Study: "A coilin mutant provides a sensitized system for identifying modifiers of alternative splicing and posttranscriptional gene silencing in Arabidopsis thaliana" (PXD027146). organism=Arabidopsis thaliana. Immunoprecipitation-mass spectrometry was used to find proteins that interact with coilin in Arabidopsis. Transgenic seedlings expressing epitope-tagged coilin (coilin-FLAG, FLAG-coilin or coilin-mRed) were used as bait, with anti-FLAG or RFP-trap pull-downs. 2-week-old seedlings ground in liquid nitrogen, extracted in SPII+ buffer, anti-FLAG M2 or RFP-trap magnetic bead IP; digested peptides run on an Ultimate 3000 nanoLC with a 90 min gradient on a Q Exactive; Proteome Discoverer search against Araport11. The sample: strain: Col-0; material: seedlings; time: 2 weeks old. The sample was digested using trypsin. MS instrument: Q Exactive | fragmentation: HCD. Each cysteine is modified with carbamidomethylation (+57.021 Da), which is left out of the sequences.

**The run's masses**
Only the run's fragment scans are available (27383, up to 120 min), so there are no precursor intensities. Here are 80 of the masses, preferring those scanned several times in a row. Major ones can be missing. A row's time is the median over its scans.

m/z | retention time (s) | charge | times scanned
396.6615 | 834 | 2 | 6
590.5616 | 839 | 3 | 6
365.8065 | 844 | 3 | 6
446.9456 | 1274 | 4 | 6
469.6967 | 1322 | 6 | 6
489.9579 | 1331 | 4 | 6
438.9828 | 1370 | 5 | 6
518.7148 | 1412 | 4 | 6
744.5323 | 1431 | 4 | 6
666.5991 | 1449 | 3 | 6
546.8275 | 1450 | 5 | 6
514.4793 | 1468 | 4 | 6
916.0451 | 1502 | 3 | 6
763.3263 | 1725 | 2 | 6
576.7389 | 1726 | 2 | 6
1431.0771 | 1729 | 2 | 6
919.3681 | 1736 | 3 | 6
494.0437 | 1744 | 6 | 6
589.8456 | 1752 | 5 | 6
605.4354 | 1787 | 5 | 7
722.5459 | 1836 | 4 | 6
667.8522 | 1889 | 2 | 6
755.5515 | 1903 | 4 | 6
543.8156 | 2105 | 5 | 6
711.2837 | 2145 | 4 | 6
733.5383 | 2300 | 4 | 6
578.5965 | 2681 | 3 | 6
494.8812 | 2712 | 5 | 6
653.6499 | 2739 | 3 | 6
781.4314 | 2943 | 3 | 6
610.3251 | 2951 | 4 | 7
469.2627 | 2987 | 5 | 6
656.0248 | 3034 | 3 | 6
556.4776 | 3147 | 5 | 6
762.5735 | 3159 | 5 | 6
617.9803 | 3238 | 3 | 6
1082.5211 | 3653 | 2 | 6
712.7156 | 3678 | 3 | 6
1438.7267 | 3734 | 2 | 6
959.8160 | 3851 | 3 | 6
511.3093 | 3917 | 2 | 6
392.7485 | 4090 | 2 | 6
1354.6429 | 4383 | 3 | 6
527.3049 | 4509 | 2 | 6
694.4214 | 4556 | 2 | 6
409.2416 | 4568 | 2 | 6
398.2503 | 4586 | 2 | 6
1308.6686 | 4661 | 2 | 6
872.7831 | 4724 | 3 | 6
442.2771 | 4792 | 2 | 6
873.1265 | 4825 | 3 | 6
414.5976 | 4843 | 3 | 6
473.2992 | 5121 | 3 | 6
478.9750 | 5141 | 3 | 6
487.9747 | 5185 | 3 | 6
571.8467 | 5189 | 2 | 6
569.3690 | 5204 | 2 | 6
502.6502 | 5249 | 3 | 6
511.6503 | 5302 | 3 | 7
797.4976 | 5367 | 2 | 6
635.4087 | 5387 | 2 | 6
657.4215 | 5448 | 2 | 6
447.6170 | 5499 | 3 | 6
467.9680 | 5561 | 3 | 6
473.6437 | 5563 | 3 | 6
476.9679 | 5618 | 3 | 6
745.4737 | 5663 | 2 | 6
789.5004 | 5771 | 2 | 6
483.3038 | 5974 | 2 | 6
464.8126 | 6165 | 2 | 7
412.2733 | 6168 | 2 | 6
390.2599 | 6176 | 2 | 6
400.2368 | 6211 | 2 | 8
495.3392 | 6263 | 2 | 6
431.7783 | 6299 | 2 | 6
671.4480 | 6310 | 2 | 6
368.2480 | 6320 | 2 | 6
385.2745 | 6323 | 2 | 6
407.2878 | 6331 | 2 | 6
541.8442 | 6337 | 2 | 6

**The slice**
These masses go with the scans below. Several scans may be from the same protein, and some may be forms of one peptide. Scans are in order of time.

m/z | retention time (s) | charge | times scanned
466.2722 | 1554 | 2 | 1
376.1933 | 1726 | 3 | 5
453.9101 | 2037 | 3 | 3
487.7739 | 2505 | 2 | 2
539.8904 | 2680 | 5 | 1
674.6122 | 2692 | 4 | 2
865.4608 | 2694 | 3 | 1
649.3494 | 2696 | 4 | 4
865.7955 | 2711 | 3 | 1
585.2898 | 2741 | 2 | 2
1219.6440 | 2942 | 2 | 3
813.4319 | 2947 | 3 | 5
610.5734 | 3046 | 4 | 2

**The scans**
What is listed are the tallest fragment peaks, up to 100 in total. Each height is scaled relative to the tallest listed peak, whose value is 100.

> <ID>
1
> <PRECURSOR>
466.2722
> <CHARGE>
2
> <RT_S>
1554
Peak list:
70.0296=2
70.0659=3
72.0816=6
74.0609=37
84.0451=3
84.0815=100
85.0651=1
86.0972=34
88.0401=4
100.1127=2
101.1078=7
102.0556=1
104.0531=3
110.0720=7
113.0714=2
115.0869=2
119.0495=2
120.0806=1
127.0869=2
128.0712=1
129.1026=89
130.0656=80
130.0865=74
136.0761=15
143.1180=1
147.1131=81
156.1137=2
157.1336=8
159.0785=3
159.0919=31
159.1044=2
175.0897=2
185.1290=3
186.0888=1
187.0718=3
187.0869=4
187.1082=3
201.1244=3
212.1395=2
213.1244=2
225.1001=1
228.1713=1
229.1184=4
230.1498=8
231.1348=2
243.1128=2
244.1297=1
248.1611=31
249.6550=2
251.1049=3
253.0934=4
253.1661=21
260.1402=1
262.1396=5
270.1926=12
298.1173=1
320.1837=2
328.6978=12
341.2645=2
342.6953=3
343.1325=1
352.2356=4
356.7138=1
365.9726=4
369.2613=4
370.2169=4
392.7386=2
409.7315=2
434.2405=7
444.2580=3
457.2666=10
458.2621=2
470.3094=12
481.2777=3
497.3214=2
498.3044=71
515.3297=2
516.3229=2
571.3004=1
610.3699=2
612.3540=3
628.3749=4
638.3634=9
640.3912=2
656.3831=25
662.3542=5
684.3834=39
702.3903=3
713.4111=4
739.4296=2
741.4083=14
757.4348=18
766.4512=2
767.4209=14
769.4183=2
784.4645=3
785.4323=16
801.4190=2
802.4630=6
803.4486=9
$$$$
Possible sequences:
1) LRVEWTK (confidence 0.99)
Fragment matches:
  147.1131 y1
  248.1611 y2
  434.2405 y3
  662.3542 y5
  409.7315 y6(2+)
  270.1926 b2
  369.2613 b3
  498.3044 b4
  249.6550 b4(2+)
  684.3834 b5
  342.6953 b5(2+)
  785.4323 b6
  129.1026 y1-18
  130.0865 y1-17
  230.1498 y2-18
  231.1348 y2-17
  801.4190 y6-17
  253.1661 b2-17
  352.2356 b3-17
  481.2777 b4-17
  767.4209 b6-18
  341.2645 a3
  470.3094 a4
  757.4348 a6
  457.2666 p-18(2+)
  201.1244 int VE-28
  229.1184 int VE
  571.3004 int RVEW
  72.0816 Imm-V
  74.0609 Imm-T
  84.0451 Imm-E-18
  84.0815 Imm-K-17
  86.0972 Imm-L/I
  101.1078 Imm-K
  102.0556 Imm-E
  159.0919 Imm-W

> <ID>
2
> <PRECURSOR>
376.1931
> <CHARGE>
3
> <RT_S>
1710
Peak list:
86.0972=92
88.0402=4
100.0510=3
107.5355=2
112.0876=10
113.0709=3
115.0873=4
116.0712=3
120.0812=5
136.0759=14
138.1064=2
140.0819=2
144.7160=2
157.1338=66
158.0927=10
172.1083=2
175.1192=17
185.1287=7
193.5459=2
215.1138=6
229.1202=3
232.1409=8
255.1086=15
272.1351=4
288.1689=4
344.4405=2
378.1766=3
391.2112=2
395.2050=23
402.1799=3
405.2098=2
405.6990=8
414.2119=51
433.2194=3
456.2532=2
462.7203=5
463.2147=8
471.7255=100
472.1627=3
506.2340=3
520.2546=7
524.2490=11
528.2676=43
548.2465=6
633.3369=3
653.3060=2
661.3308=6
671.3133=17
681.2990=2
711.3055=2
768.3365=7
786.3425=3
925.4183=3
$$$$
Possible sequences:
1) ALDRFEYGR (confidence 0.99)
Fragment matches:
  175.1192 y1
  232.1409 y2
  395.2050 y3
  524.2490 y4
  671.3133 y5
  414.2119 y6(2+)
  471.7255 y7(2+)
  528.2676 y8(2+)
  185.1287 b2
  456.2532 b4
  158.0927 y1-17
  215.1138 y2-17
  378.1766 y3-17
  506.2340 y4-18
  653.3060 y5-18
  405.2098 y6-18(2+)
  405.6990 y6-17(2+)
  925.4183 y7-17
  462.7203 y7-18(2+)
  463.2147 y7-17(2+)
  157.1338 a2
  229.1202 int LD
  272.1351 int DR
  433.2194 int RFE
  548.2465 int DRFE
  86.0972 Imm-L/I
  88.0402 Imm-D
  112.0876 Imm-R-17
  120.0812 Imm-F
  136.0759 Imm-Y

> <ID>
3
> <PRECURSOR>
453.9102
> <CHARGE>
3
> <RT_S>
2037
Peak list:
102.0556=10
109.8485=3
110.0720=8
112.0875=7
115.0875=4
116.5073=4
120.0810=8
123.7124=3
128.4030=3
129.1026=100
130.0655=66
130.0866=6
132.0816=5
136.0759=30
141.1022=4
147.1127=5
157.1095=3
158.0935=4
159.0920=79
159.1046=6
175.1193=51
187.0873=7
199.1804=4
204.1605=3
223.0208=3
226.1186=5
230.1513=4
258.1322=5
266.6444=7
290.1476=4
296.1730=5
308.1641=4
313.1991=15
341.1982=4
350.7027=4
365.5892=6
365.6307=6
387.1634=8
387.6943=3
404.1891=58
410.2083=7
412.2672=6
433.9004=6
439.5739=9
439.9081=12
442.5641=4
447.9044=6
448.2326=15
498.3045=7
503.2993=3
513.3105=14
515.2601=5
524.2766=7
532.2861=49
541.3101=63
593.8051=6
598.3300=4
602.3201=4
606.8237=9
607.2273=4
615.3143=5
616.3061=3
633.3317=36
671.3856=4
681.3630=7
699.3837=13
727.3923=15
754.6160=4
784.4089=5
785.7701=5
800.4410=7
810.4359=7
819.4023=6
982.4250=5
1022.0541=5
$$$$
Possible sequences:
1) [Carbamyl]-LRVEWTKNDR (confidence 0.85)
Fragment matches:
  175.1193 y1
  290.1476 y2
  404.1891 y3
  532.2861 y4
  266.6444 y4(2+)
  633.3317 y5
  819.4023 y6
  410.2083 y6(2+)
  602.3201 y9(2+)
  313.1991 b2
  412.2672 b3
  541.3101 b4
  727.3923 b5
  157.1095 y1-18
  158.0935 y1-17
  387.1634 y3-17
  515.2601 y4-17
  258.1322 y4-17(2+)
  615.3143 y5-18
  616.3061 y5-17
  308.1641 y5-18(2+)
  593.8051 y9-17(2+)
  296.1730 b2-17
  524.2766 b4-17
  810.4359 b6-18
  129.1026 a1
  447.9044 p-18(3+)
  448.2326 p-17(3+)
  230.1513 int TK
  102.0556 Imm-E
  112.0875 Imm-R-17
  159.0920 Imm-W

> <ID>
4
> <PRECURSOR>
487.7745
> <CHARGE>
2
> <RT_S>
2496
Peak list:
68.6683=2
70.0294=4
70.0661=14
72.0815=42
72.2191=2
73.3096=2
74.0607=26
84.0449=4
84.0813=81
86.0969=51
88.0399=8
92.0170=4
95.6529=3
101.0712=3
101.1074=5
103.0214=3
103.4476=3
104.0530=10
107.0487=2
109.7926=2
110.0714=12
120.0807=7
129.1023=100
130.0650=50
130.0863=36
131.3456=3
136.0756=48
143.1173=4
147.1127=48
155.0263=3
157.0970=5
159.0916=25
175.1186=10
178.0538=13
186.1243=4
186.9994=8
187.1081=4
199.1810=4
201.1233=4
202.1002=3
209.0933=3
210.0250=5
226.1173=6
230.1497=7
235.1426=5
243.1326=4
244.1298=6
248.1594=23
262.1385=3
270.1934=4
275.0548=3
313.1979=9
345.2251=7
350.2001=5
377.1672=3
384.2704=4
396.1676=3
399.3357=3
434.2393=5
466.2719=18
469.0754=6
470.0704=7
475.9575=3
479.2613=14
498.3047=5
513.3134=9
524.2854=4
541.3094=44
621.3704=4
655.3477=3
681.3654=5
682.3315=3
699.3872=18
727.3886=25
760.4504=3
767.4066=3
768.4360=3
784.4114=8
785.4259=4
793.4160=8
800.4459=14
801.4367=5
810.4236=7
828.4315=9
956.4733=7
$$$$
Compared with scan 1, the neutral mass is about 43.00 Da heavier. Recurring here: scan 1's y1, y2 and y3. Moved by the same mass: that scan's b2 to 313.1979, b4 to 541.3094, b5 to 727.3886, b6 to 828.4315.
Possible sequences:
1) [Carbamyl]-LRVEWTK (confidence 0.75)
Fragment matches:
  147.1127 y1
  248.1594 y2
  434.2393 y3
  157.0970 b1
  313.1979 b2
  541.3094 b4
  727.3886 b5
  828.4315 b6
  130.0863 y1-17
  230.1497 y2-18
  800.4459 y6-18
  524.2854 b4-17
  810.4236 b6-18
  129.1023 a1
  384.2704 a3
  513.3134 a4
  479.2613 p-17(2+)
  72.0815 Imm-V
  74.0607 Imm-T
  84.0449 Imm-E-18
  84.0813 Imm-K-17
  86.0969 Imm-L/I
  101.1074 Imm-K
  159.0916 Imm-W

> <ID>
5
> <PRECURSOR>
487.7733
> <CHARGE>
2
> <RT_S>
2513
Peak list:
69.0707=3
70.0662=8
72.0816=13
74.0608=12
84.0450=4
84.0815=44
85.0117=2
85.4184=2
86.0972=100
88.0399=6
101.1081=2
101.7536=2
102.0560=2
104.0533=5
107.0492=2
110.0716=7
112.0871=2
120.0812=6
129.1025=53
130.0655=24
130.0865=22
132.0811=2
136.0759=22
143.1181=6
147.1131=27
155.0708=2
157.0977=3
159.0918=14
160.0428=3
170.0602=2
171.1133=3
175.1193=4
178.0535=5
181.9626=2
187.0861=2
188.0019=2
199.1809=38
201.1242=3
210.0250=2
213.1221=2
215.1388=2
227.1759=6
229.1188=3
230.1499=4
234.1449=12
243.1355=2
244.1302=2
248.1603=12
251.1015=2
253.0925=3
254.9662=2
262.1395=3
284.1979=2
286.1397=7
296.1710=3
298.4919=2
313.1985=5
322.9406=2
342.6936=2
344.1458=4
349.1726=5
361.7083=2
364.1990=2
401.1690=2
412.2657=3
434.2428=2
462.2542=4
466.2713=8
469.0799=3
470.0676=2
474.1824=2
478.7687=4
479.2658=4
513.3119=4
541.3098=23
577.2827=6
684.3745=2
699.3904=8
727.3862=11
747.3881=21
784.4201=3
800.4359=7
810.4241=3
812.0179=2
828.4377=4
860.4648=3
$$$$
Relative to scan 1, the neutral mass is about 43.00 Da heavier. The peaks in common include scan 1's y1, y2 and y3. Shifted by that mass, divided by the ion's charge: that scan's b2 to 313.1985, b3 to 412.2657, b4 to 541.3098, b5 to 727.3862, b5(2+) to 364.1990.
Possible sequences:
1) [Carbamyl]-LRVEWTK (confidence 0.70)
Fragment matches:
  147.1131 y1
  248.1603 y2
  434.2428 y3
  157.0977 b1
  313.1985 b2
  412.2657 b3
  541.3098 b4
  727.3862 b5
  364.1990 b5(2+)
  828.4377 b6
  130.0865 y1-17
  230.1499 y2-18
  800.4359 y6-18
  296.1710 b2-17
  810.4241 b6-18
  129.1025 a1
  513.3119 a4
  699.3904 a5
  478.7687 p-18(2+)
  479.2658 p-17(2+)
  201.1242 int VE-28
  229.1188 int VE
  72.0816 Imm-V
  74.0608 Imm-T
  84.0450 Imm-E-18
  84.0815 Imm-K-17
  86.0972 Imm-L/I
  101.1081 Imm-K
  102.0560 Imm-E
  112.0871 Imm-R-17
  159.0918 Imm-W

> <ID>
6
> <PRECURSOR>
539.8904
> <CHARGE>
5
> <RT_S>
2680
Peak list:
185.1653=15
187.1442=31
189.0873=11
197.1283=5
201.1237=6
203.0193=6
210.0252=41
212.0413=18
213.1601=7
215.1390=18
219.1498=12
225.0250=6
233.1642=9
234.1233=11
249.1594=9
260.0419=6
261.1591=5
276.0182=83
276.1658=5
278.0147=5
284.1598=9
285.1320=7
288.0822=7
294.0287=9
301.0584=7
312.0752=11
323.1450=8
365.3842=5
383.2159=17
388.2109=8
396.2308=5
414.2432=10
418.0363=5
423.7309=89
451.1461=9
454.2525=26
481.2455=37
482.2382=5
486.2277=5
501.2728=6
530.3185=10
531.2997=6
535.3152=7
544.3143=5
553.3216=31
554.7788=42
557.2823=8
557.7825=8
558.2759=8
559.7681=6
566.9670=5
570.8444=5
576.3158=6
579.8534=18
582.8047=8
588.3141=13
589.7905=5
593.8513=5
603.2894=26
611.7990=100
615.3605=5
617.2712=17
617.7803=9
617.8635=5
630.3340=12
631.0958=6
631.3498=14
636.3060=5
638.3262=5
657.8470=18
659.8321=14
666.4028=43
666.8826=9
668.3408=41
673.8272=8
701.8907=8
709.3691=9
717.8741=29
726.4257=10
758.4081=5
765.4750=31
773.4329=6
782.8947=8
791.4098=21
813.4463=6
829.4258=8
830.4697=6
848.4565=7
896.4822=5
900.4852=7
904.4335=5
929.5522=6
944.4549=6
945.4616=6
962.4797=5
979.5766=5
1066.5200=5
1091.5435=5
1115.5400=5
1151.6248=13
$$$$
Possible sequences:
1) SSSGLRPSKTLFVINFDAQNTRTR (confidence 0.99)
Fragment matches:
  276.1658 y2
  388.2109 y6(2+)
  423.7309 y7(2+)
  481.2455 y8(2+)
  554.7788 y9(2+)
  611.7990 y10(2+)
  668.3408 y11(2+)
  717.8741 y12(2+)
  791.4098 y13(2+)
  588.3141 b6
  900.4852 b9
  501.2728 b10(2+)
  631.3498 b12(2+)
  454.2525 b13(3+)
  630.3340 y5-17
  829.4258 y7-17
  944.4549 y8-17
  603.2894 y10-17(2+)
  659.8321 y11-17(2+)
  709.3691 y12-17(2+)
  782.8947 y13-17(2+)
  414.2432 int SGLR
  945.4616 y8-17 13C
Likely interfering peptide: TSLYGDDVVIVAAHR/3 at m/z 539.29, with b2 189.0873, y3 383.2159, y5 553.3216, y6 666.4028, y7 765.4750

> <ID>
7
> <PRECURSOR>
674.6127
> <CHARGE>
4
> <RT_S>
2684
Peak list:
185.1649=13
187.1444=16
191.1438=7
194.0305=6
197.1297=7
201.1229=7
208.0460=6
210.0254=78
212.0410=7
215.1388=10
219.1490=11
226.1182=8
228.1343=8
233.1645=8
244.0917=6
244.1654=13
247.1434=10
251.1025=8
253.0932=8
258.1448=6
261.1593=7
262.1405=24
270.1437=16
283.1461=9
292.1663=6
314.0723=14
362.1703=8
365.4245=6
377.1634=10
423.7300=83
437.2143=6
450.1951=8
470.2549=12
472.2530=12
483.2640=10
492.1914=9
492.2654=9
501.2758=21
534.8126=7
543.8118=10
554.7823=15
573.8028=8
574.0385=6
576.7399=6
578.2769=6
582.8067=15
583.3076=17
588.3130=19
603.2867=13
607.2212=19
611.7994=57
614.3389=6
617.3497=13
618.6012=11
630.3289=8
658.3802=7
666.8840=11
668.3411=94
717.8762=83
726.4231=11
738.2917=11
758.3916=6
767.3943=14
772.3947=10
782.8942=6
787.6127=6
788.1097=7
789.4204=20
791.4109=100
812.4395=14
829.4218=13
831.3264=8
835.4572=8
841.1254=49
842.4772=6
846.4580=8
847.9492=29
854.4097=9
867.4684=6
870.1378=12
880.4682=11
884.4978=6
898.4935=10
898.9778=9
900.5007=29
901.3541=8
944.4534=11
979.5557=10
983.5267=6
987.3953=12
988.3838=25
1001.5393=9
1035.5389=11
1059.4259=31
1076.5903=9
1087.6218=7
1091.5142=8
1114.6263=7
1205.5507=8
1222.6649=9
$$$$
The same neutral mass as scan 6, in a different charge state and at about the same time. Shared peaks include scan 6's b9, b10(2+), y7(2+), y9(2+), y10(2+), y11(2+), y12(2+) and y13(2+).
Possible sequences:
1) SSSGLRPSKTLFVINFDAQNTRTR (confidence 0.99)
Fragment matches:
  846.4580 y7
  423.7300 y7(2+)
  554.7823 y9(2+)
  611.7994 y10(2+)
  668.3411 y11(2+)
  717.8762 y12(2+)
  791.4109 y13(2+)
  847.9492 y14(2+)
  898.4935 y15(2+)
  870.1378 y23(3+)
  588.3130 b6
  772.3947 b8
  900.5007 b9
  1001.5393 b10
  501.2758 b10(2+)
  1114.6263 b11
  841.1254 b23(3+)
  630.3289 y5-17
  758.3916 y6-17
  829.4218 y7-17
  944.4534 y8-17
  1091.5142 y9-17
  1205.5507 y10-17
  603.2867 y10-17(2+)
  782.8942 y13-17(2+)
  244.0917 b3-18
  983.5267 b10-18
  492.2654 b10-18(2+)
  187.1444 int TL-28
  197.1297 int TL-18
  215.1388 int TL
  219.1490 int FV-28
  228.1343 int IN
  233.1645 int LF-28
  247.1434 int FV
  258.1448 int SGL
  261.1593 int LF

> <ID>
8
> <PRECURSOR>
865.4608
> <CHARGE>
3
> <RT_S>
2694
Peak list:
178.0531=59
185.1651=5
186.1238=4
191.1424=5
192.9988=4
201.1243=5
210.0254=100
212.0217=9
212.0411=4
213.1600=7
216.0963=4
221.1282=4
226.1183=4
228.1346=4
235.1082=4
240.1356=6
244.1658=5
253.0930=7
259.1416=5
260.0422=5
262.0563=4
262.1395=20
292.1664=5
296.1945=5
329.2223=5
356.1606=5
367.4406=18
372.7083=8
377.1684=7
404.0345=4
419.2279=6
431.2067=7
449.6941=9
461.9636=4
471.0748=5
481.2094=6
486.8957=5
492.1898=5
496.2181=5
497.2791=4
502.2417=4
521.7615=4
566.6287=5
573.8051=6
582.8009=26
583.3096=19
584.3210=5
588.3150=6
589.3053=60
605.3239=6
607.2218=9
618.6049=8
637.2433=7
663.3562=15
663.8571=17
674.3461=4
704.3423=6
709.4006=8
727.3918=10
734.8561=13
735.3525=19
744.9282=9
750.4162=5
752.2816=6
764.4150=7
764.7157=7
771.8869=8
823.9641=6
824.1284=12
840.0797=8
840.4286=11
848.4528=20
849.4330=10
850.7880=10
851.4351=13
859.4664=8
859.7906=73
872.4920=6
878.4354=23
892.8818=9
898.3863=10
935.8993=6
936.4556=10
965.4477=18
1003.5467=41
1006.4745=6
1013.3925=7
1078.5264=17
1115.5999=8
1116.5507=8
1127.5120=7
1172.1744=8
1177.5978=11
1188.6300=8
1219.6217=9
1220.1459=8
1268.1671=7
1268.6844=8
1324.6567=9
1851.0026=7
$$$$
Possible sequences:
1) RSSSGLRPSKTLFVINFDAQNTR (confidence 0.90)
Fragment matches:
  589.3053 y5
  704.3423 y6
  965.4477 y8
  1078.5264 y9
  1177.5978 y10
  1324.6567 y11
  1851.0026 y16
  1219.6217 y22(2+)
  588.3150 b6
  372.7083 b7(2+)
  709.4006 b13(2+)
  872.4920 b16(2+)
  1003.5467 b18(2+)
  259.1416 y2-17
  727.3918 b7-17
  750.4162 b14-17(2+)
  859.4664 p-18(3+)
  859.7906 p-17(3+)

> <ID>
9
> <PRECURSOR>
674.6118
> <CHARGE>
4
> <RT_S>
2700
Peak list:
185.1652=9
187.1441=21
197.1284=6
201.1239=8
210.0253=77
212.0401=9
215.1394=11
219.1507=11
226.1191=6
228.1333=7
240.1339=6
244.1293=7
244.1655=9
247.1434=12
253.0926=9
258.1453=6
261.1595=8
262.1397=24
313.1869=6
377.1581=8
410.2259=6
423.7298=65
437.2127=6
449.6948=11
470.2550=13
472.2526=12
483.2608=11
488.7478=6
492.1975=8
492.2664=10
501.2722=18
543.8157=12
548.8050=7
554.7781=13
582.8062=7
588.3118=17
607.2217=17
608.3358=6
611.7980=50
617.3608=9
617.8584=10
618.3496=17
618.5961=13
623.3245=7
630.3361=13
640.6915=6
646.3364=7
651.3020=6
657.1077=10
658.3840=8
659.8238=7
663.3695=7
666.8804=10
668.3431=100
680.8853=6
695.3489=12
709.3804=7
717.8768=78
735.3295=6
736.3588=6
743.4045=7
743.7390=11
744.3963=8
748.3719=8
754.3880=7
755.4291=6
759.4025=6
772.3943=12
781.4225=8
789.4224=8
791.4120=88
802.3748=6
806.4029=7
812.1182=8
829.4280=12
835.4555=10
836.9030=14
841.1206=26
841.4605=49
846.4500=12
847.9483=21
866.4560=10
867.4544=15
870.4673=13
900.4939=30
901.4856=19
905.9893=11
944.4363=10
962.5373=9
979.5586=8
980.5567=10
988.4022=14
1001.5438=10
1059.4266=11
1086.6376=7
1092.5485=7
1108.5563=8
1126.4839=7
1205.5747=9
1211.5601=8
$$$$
The same neutral mass as scan 6, in a different charge state and at about the same time. Shared peaks include scan 6's b9, b10(2+), y7(2+), y9(2+), y10(2+), y11(2+), y12(2+) and y13(2+).
Possible sequences:
1) SSSGLRPSKTLFVINFDAQNTRTR (confidence 0.99)
Fragment matches:
  846.4500 y7
  423.7298 y7(2+)
  1108.5563 y9
  554.7781 y9(2+)
  611.7980 y10(2+)
  668.3431 y11(2+)
  717.8768 y12(2+)
  791.4120 y13(2+)
  847.9483 y14(2+)
  962.5373 y16(2+)
  812.1182 y21(3+)
  588.3118 b6
  772.3943 b8
  900.4939 b9
  1001.5438 b10
  501.2722 b10(2+)
  680.8853 b13(2+)
  841.1206 b23(3+)
  630.3361 y5-17
  829.4280 y7-17
  1205.5747 y10-17
  659.8238 y11-17(2+)
  754.3880 b8-18
  492.2664 b10-18(2+)
  548.8050 b11-18(2+)
  744.3963 a8
  187.1441 int TL-28
  197.1284 int TL-18
  215.1394 int TL
  219.1507 int FV-28
  228.1333 int IN
  240.1339 int SGL-18
  247.1434 int FV
  258.1453 int SGL
  261.1595 int LF
  313.1869 int PSK
  841.4605 b23(3+) 13C

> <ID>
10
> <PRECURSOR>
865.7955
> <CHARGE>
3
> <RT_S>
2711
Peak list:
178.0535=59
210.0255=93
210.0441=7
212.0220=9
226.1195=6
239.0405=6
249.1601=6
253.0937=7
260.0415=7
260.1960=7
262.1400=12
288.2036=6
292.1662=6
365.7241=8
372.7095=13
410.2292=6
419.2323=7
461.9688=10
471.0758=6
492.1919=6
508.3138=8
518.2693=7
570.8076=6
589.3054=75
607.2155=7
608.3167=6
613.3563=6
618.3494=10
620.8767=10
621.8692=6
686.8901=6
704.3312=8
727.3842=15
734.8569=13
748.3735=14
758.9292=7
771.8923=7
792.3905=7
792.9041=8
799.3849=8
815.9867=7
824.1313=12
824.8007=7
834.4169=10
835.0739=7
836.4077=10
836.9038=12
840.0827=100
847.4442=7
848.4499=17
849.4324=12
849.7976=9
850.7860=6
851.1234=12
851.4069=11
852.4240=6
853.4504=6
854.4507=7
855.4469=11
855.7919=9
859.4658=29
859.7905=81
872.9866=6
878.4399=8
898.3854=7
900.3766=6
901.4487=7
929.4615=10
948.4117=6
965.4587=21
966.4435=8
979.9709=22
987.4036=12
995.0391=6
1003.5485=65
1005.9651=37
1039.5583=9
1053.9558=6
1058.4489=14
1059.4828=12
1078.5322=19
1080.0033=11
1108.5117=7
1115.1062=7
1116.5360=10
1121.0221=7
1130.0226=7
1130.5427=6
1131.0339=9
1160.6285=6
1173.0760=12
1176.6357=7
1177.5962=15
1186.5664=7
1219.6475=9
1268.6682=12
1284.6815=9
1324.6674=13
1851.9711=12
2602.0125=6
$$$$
Possible sequences:
1) RSSSGLRPSKTLFVINFDAQNTR as its M+1 isotope (confidence 0.90)
Fragment matches:
  518.2693 y4
  589.3054 y5
  704.3312 y6
  851.4069 y7
  965.4587 y8
  1078.5322 y9
  1177.5962 y10
  1324.6674 y11
  1219.6475 y22(2+)
  372.7095 b7(2+)
  758.9292 b14(2+)
  1003.5485 b18(2+)
  948.4117 y8-17
  727.3842 b7-17
  1039.5583 b10-17
  570.8076 b11-17(2+)
  995.0391 b18-17(2+)
  859.4658 p-18(3+)
  859.7905 p-17(3+)

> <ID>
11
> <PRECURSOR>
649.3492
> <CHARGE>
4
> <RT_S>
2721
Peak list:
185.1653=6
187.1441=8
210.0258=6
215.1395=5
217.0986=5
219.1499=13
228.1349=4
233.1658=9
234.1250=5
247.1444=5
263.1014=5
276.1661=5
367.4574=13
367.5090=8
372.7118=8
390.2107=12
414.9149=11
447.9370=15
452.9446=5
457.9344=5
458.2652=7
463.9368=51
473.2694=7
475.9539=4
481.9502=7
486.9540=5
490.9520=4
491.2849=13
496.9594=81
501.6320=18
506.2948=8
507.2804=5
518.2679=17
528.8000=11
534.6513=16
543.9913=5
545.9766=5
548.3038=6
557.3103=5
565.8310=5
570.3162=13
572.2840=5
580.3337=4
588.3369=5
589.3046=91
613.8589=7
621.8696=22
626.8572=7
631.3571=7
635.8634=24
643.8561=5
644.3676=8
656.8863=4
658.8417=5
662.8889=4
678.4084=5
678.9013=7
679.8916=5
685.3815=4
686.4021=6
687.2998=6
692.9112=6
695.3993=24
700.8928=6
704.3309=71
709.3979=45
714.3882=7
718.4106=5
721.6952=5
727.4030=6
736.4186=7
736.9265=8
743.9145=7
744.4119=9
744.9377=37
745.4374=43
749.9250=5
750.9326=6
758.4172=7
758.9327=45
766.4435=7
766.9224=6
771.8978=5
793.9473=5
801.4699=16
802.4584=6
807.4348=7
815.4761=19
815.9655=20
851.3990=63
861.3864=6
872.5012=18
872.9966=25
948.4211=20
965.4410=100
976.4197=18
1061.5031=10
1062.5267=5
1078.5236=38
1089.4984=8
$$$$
Same neutral mass as scan 8, at another charge and at about the same time. The peaks in common include that scan's b7(2+), b13(2+), b16(2+), y5, y6, y8 and y9.
Possible sequences:
1) RSSSGLRPSKTLFVINFDAQNTR (confidence 0.99)
Fragment matches:
  276.1661 y2
  390.2107 y3
  518.2679 y4
  589.3046 y5
  704.3309 y6
  851.3990 y7
  965.4410 y8
  1078.5236 y9
  744.4119 b7
  372.7118 b7(2+)
  528.8000 b10(2+)
  635.8634 b12(2+)
  709.3979 b13(2+)
  473.2694 b13(3+)
  758.9327 b14(2+)
  506.2948 b14(3+)
  815.4761 b15(2+)
  543.9913 b15(3+)
  872.5012 b16(2+)
  807.4348 b22(3+)
  572.2840 y5-17
  687.2998 y6-17
  948.4211 y8-17
  1061.5031 y9-17
  570.3162 b11-18(2+)
  626.8572 b12-18(2+)
  700.8928 b13-17(2+)
  749.9250 b14-18(2+)
  187.1441 int TL-28
  215.1395 int TL
  219.1499 int FV-28
  228.1349 int IN
  247.1444 int FV
  263.1014 int FD
  872.9966 b16(2+) 13C

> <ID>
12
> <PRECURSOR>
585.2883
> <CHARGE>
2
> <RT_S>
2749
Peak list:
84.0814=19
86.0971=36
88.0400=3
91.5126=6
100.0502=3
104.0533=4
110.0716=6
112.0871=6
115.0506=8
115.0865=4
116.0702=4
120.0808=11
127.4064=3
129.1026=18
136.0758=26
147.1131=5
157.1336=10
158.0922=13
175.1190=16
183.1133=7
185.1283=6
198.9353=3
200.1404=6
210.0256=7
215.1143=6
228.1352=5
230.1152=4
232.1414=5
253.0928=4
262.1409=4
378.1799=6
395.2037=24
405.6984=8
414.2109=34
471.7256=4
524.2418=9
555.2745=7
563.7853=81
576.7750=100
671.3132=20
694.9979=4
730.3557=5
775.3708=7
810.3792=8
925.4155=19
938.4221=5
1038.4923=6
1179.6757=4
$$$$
Relative to scan 2, the neutral mass is about 43.00 Da heavier. Shared peaks include that scan's y1, y2, y3, y4, y5, y6(2+) and y7(2+). Moved by the same mass: that scan's b2 to 228.1352.
Possible sequences:
1) [Carbamyl]-ALDRFEYGR (confidence 0.85)
Fragment matches:
  175.1190 y1
  232.1414 y2
  395.2037 y3
  524.2418 y4
  671.3132 y5
  414.2109 y6(2+)
  471.7256 y7(2+)
  115.0506 b1
  228.1352 b2
  775.3708 b6
  938.4221 b7
  158.0922 y1-17
  215.1143 y2-17
  378.1799 y3-17
  810.3792 y6-17
  405.6984 y6-17(2+)
  925.4155 y7-17
  1038.4923 y8-17
  200.1404 a2
  576.7750 p-17(2+)
  86.0971 Imm-L/I
  88.0400 Imm-D
  112.0871 Imm-R-17
  120.0808 Imm-F
  136.0758 Imm-Y

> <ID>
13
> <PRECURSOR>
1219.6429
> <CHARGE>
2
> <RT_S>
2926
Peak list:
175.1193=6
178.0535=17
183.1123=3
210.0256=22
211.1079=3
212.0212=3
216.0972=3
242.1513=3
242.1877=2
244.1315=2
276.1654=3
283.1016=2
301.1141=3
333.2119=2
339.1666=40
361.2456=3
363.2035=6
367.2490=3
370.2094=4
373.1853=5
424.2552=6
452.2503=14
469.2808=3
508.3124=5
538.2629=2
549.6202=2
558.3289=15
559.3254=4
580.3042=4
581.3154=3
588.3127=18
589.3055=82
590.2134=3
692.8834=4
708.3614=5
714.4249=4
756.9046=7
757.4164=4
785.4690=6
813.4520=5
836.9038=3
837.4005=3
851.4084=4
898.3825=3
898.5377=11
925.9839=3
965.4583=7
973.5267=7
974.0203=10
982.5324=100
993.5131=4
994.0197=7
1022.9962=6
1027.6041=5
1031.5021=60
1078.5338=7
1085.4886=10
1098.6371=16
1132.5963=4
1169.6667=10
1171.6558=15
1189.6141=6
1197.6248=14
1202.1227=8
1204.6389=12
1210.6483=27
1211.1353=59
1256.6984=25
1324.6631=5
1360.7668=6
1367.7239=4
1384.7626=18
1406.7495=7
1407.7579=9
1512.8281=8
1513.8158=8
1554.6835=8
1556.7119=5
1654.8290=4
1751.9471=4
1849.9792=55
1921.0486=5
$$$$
Relative to scan 8, this peptide measures about 156.09 Da lighter. The peaks in common include that scan's y5, y8, y9 and y11.
Possible sequences:
1) SSSGLRPSKTLFVINFDAQNTR (confidence 0.90)
Fragment matches:
  175.1193 y1
  276.1654 y2
  589.3055 y5
  851.4084 y7
  965.4583 y8
  1078.5338 y9
  1324.6631 y11
  925.9839 y16(2+)
  588.3127 b6
  1360.7668 b13
  1849.9792 b17
  1921.0486 b18
  1132.5963 b21(2+)
  373.1853 y3-17
  301.1141 b4-18
  1210.6483 p-18(2+)
  1211.1353 p-17(2+)
  367.2490 int LRP

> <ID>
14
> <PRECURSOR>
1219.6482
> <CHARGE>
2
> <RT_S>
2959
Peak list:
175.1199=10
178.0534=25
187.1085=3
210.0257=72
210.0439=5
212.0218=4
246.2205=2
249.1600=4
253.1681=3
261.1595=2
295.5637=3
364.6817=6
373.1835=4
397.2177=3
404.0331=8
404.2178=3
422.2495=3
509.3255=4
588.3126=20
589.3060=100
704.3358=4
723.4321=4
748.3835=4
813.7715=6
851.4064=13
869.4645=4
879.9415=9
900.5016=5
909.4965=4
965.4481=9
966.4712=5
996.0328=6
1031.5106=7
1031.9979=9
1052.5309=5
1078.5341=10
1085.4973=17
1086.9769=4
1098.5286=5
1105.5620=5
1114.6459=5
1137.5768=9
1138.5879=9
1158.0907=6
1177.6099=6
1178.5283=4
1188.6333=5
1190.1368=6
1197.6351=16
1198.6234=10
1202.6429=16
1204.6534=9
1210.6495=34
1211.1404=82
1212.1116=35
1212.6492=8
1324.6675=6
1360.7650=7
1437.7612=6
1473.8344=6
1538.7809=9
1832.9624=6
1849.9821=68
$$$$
The same precursor as scan 13. The peaks in common include scan 13's b13, b17, y1, y5, y7, y8, y9 and y11.
Possible sequences:
1) SSSGLRPSKTLFVINFDAQNTR (confidence 0.99)
Fragment matches:
  175.1199 y1
  589.3060 y5
  704.3358 y6
  851.4064 y7
  965.4481 y8
  1078.5341 y9
  1177.6099 y10
  1324.6675 y11
  1437.7612 y12
  1538.7809 y13
  588.3126 b6
  900.5016 b9
  1360.7650 b13
  1473.8344 b14
  1849.9821 b17
  373.1835 y3-17
  1832.9624 b17-17
  1210.6495 p-18(2+)
  1211.1404 p-17(2+)
  261.1595 int LF

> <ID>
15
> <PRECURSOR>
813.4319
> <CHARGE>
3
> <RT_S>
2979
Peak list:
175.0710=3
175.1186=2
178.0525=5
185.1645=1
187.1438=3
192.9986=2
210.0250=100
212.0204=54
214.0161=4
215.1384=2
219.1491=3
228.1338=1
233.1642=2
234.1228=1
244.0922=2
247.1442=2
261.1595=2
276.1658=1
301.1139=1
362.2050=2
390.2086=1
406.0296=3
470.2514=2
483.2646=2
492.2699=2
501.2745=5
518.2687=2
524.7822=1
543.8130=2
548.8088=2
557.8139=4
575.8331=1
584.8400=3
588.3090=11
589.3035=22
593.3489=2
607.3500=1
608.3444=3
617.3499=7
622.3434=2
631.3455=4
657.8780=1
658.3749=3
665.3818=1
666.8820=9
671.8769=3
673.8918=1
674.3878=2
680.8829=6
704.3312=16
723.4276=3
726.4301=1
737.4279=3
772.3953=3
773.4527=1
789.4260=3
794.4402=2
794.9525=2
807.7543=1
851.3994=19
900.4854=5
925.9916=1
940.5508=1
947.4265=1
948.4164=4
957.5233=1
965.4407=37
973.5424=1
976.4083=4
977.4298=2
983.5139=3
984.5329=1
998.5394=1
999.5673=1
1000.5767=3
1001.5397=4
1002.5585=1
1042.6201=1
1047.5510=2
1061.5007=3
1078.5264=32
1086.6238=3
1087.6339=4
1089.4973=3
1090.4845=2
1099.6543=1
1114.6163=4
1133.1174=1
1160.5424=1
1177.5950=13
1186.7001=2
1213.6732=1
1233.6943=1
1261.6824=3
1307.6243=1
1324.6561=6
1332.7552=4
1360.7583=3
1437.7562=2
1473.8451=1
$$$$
Same neutral mass as scan 13, at another charge. The peaks in common include scan 13's y1, y2, y5, y7, y8, y9, y11 and y16(2+).
Possible sequences:
1) SSSGLRPSKTLFVINFDAQNTR (confidence 0.99)
Fragment matches:
  175.1186 y1
  276.1658 y2
  390.2086 y3
  518.2687 y4
  589.3035 y5
  704.3312 y6
  851.3994 y7
  965.4407 y8
  1078.5264 y9
  1177.5950 y10
  1324.6561 y11
  1437.7562 y12
  925.9916 y16(2+)
  175.0710 b2
  588.3090 b6
  772.3953 b8
  900.4854 b9
  1001.5397 b10
  501.2745 b10(2+)
  1114.6163 b11
  557.8139 b11(2+)
  1261.6824 b12
  631.3455 b12(2+)
  1360.7583 b13
  680.8829 b13(2+)
  1473.8451 b14
  737.4279 b14(2+)
  794.4402 b15(2+)
  947.4265 y8-18
  948.4164 y8-17
  1061.5007 y9-17
  1307.6243 y11-17
  244.0922 b3-18
  301.1139 b4-18
  492.2699 b10-18(2+)
  548.8088 b11-18(2+)
  622.3434 b12-18(2+)
  671.8769 b13-18(2+)
  973.5424 a10
  1086.6238 a11
  1233.6943 a12
  1332.7552 a13
  807.7543 p-17(3+)
  187.1438 int TL-28
  215.1384 int TL
  219.1491 int FV-28
  228.1338 int IN
  233.1642 int LF-28
  247.1442 int FV
  261.1595 int LF
  362.2050 int TLF
  674.3878 int PSKTLF

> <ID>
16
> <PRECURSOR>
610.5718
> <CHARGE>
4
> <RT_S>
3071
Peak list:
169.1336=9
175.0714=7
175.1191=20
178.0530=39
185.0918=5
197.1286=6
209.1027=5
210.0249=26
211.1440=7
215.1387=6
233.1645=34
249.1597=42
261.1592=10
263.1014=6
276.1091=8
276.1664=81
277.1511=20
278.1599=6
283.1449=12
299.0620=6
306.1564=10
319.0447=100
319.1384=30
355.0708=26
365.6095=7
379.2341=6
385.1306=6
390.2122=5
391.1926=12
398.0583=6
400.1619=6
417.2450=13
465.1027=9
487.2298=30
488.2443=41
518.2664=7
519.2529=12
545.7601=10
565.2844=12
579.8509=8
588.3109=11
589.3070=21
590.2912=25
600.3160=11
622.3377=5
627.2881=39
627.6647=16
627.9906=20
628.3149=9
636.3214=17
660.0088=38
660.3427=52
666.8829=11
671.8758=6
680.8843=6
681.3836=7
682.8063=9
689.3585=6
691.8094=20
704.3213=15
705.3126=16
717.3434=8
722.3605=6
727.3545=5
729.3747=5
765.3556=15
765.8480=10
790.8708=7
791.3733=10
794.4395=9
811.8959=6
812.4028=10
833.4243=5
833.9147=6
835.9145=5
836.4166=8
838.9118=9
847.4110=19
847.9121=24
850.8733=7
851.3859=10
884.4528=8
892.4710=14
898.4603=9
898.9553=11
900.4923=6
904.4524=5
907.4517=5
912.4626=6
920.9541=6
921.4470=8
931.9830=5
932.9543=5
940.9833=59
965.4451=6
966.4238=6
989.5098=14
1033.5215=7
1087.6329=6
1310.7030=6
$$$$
Compared with scan 14, this peptide measures about 0.98 Da heavier. The peaks in common include that scan's b6, b9 and y1. Shifted by that mass: scan 14's y5 to 590.2912, y6 to 705.3126, y8 to 966.4238.
Possible sequences:
1) SSSGLRPSKTLFVINFDAQN[Deamidated]TR (confidence 0.95)
Fragment matches:
  175.1191 y1
  276.1664 y2
  391.1926 y3
  519.2529 y4
  590.2912 y5
  705.3126 y6
  966.4238 y8
  175.0714 b2
  588.3109 b6
  900.4923 b9
  680.8843 b13(2+)
  794.4395 b15(2+)
  622.3377 b12-18(2+)
  671.8758 b13-18(2+)
  681.3836 b13(2+) 13C

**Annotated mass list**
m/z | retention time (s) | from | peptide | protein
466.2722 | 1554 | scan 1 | LRVEWTK | RS41 (or a close relative)
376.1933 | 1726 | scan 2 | ALDRFEYGR | RS41
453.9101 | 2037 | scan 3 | [Carbamyl]-LRVEWTKNDR | RS41
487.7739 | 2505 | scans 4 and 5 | [Carbamyl]-LRVEWTK (uncertain) | RS41 (or a close relative), if the peptide is right
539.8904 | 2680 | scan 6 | SSSGLRPSKTLFVINFDAQNTRTR | RS41
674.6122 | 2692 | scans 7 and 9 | SSSGLRPSKTLFVINFDAQNTRTR | RS41
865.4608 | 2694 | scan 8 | RSSSGLRPSKTLFVINFDAQNTR | RS41
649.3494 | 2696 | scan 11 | RSSSGLRPSKTLFVINFDAQNTR | RS41
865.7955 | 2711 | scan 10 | RSSSGLRPSKTLFVINFDAQNTR as its M+1 isotope | RS41
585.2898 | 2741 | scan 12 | [Carbamyl]-ALDRFEYGR | RS41
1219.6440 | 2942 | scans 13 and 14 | SSSGLRPSKTLFVINFDAQNTR | RS41
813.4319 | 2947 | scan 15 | SSSGLRPSKTLFVINFDAQNTR | RS41
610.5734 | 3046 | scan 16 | SSSGLRPSKTLFVINFDAQN[Deamidated]TR | RS41

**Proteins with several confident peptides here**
- Scans 1, 2, 3, 6, 7, 8, 9, 10, 11, 12, 13, 14, 15 and 16: 6 peptides of Serine/arginine-rich splicing factor RS41 (RS41, P92966). These scans cover residues 54-62, 67-76 and 87-111 of its 356 residues. 1 of the peptides could also come from a close relative. Scans 4 and 5 may belong here too.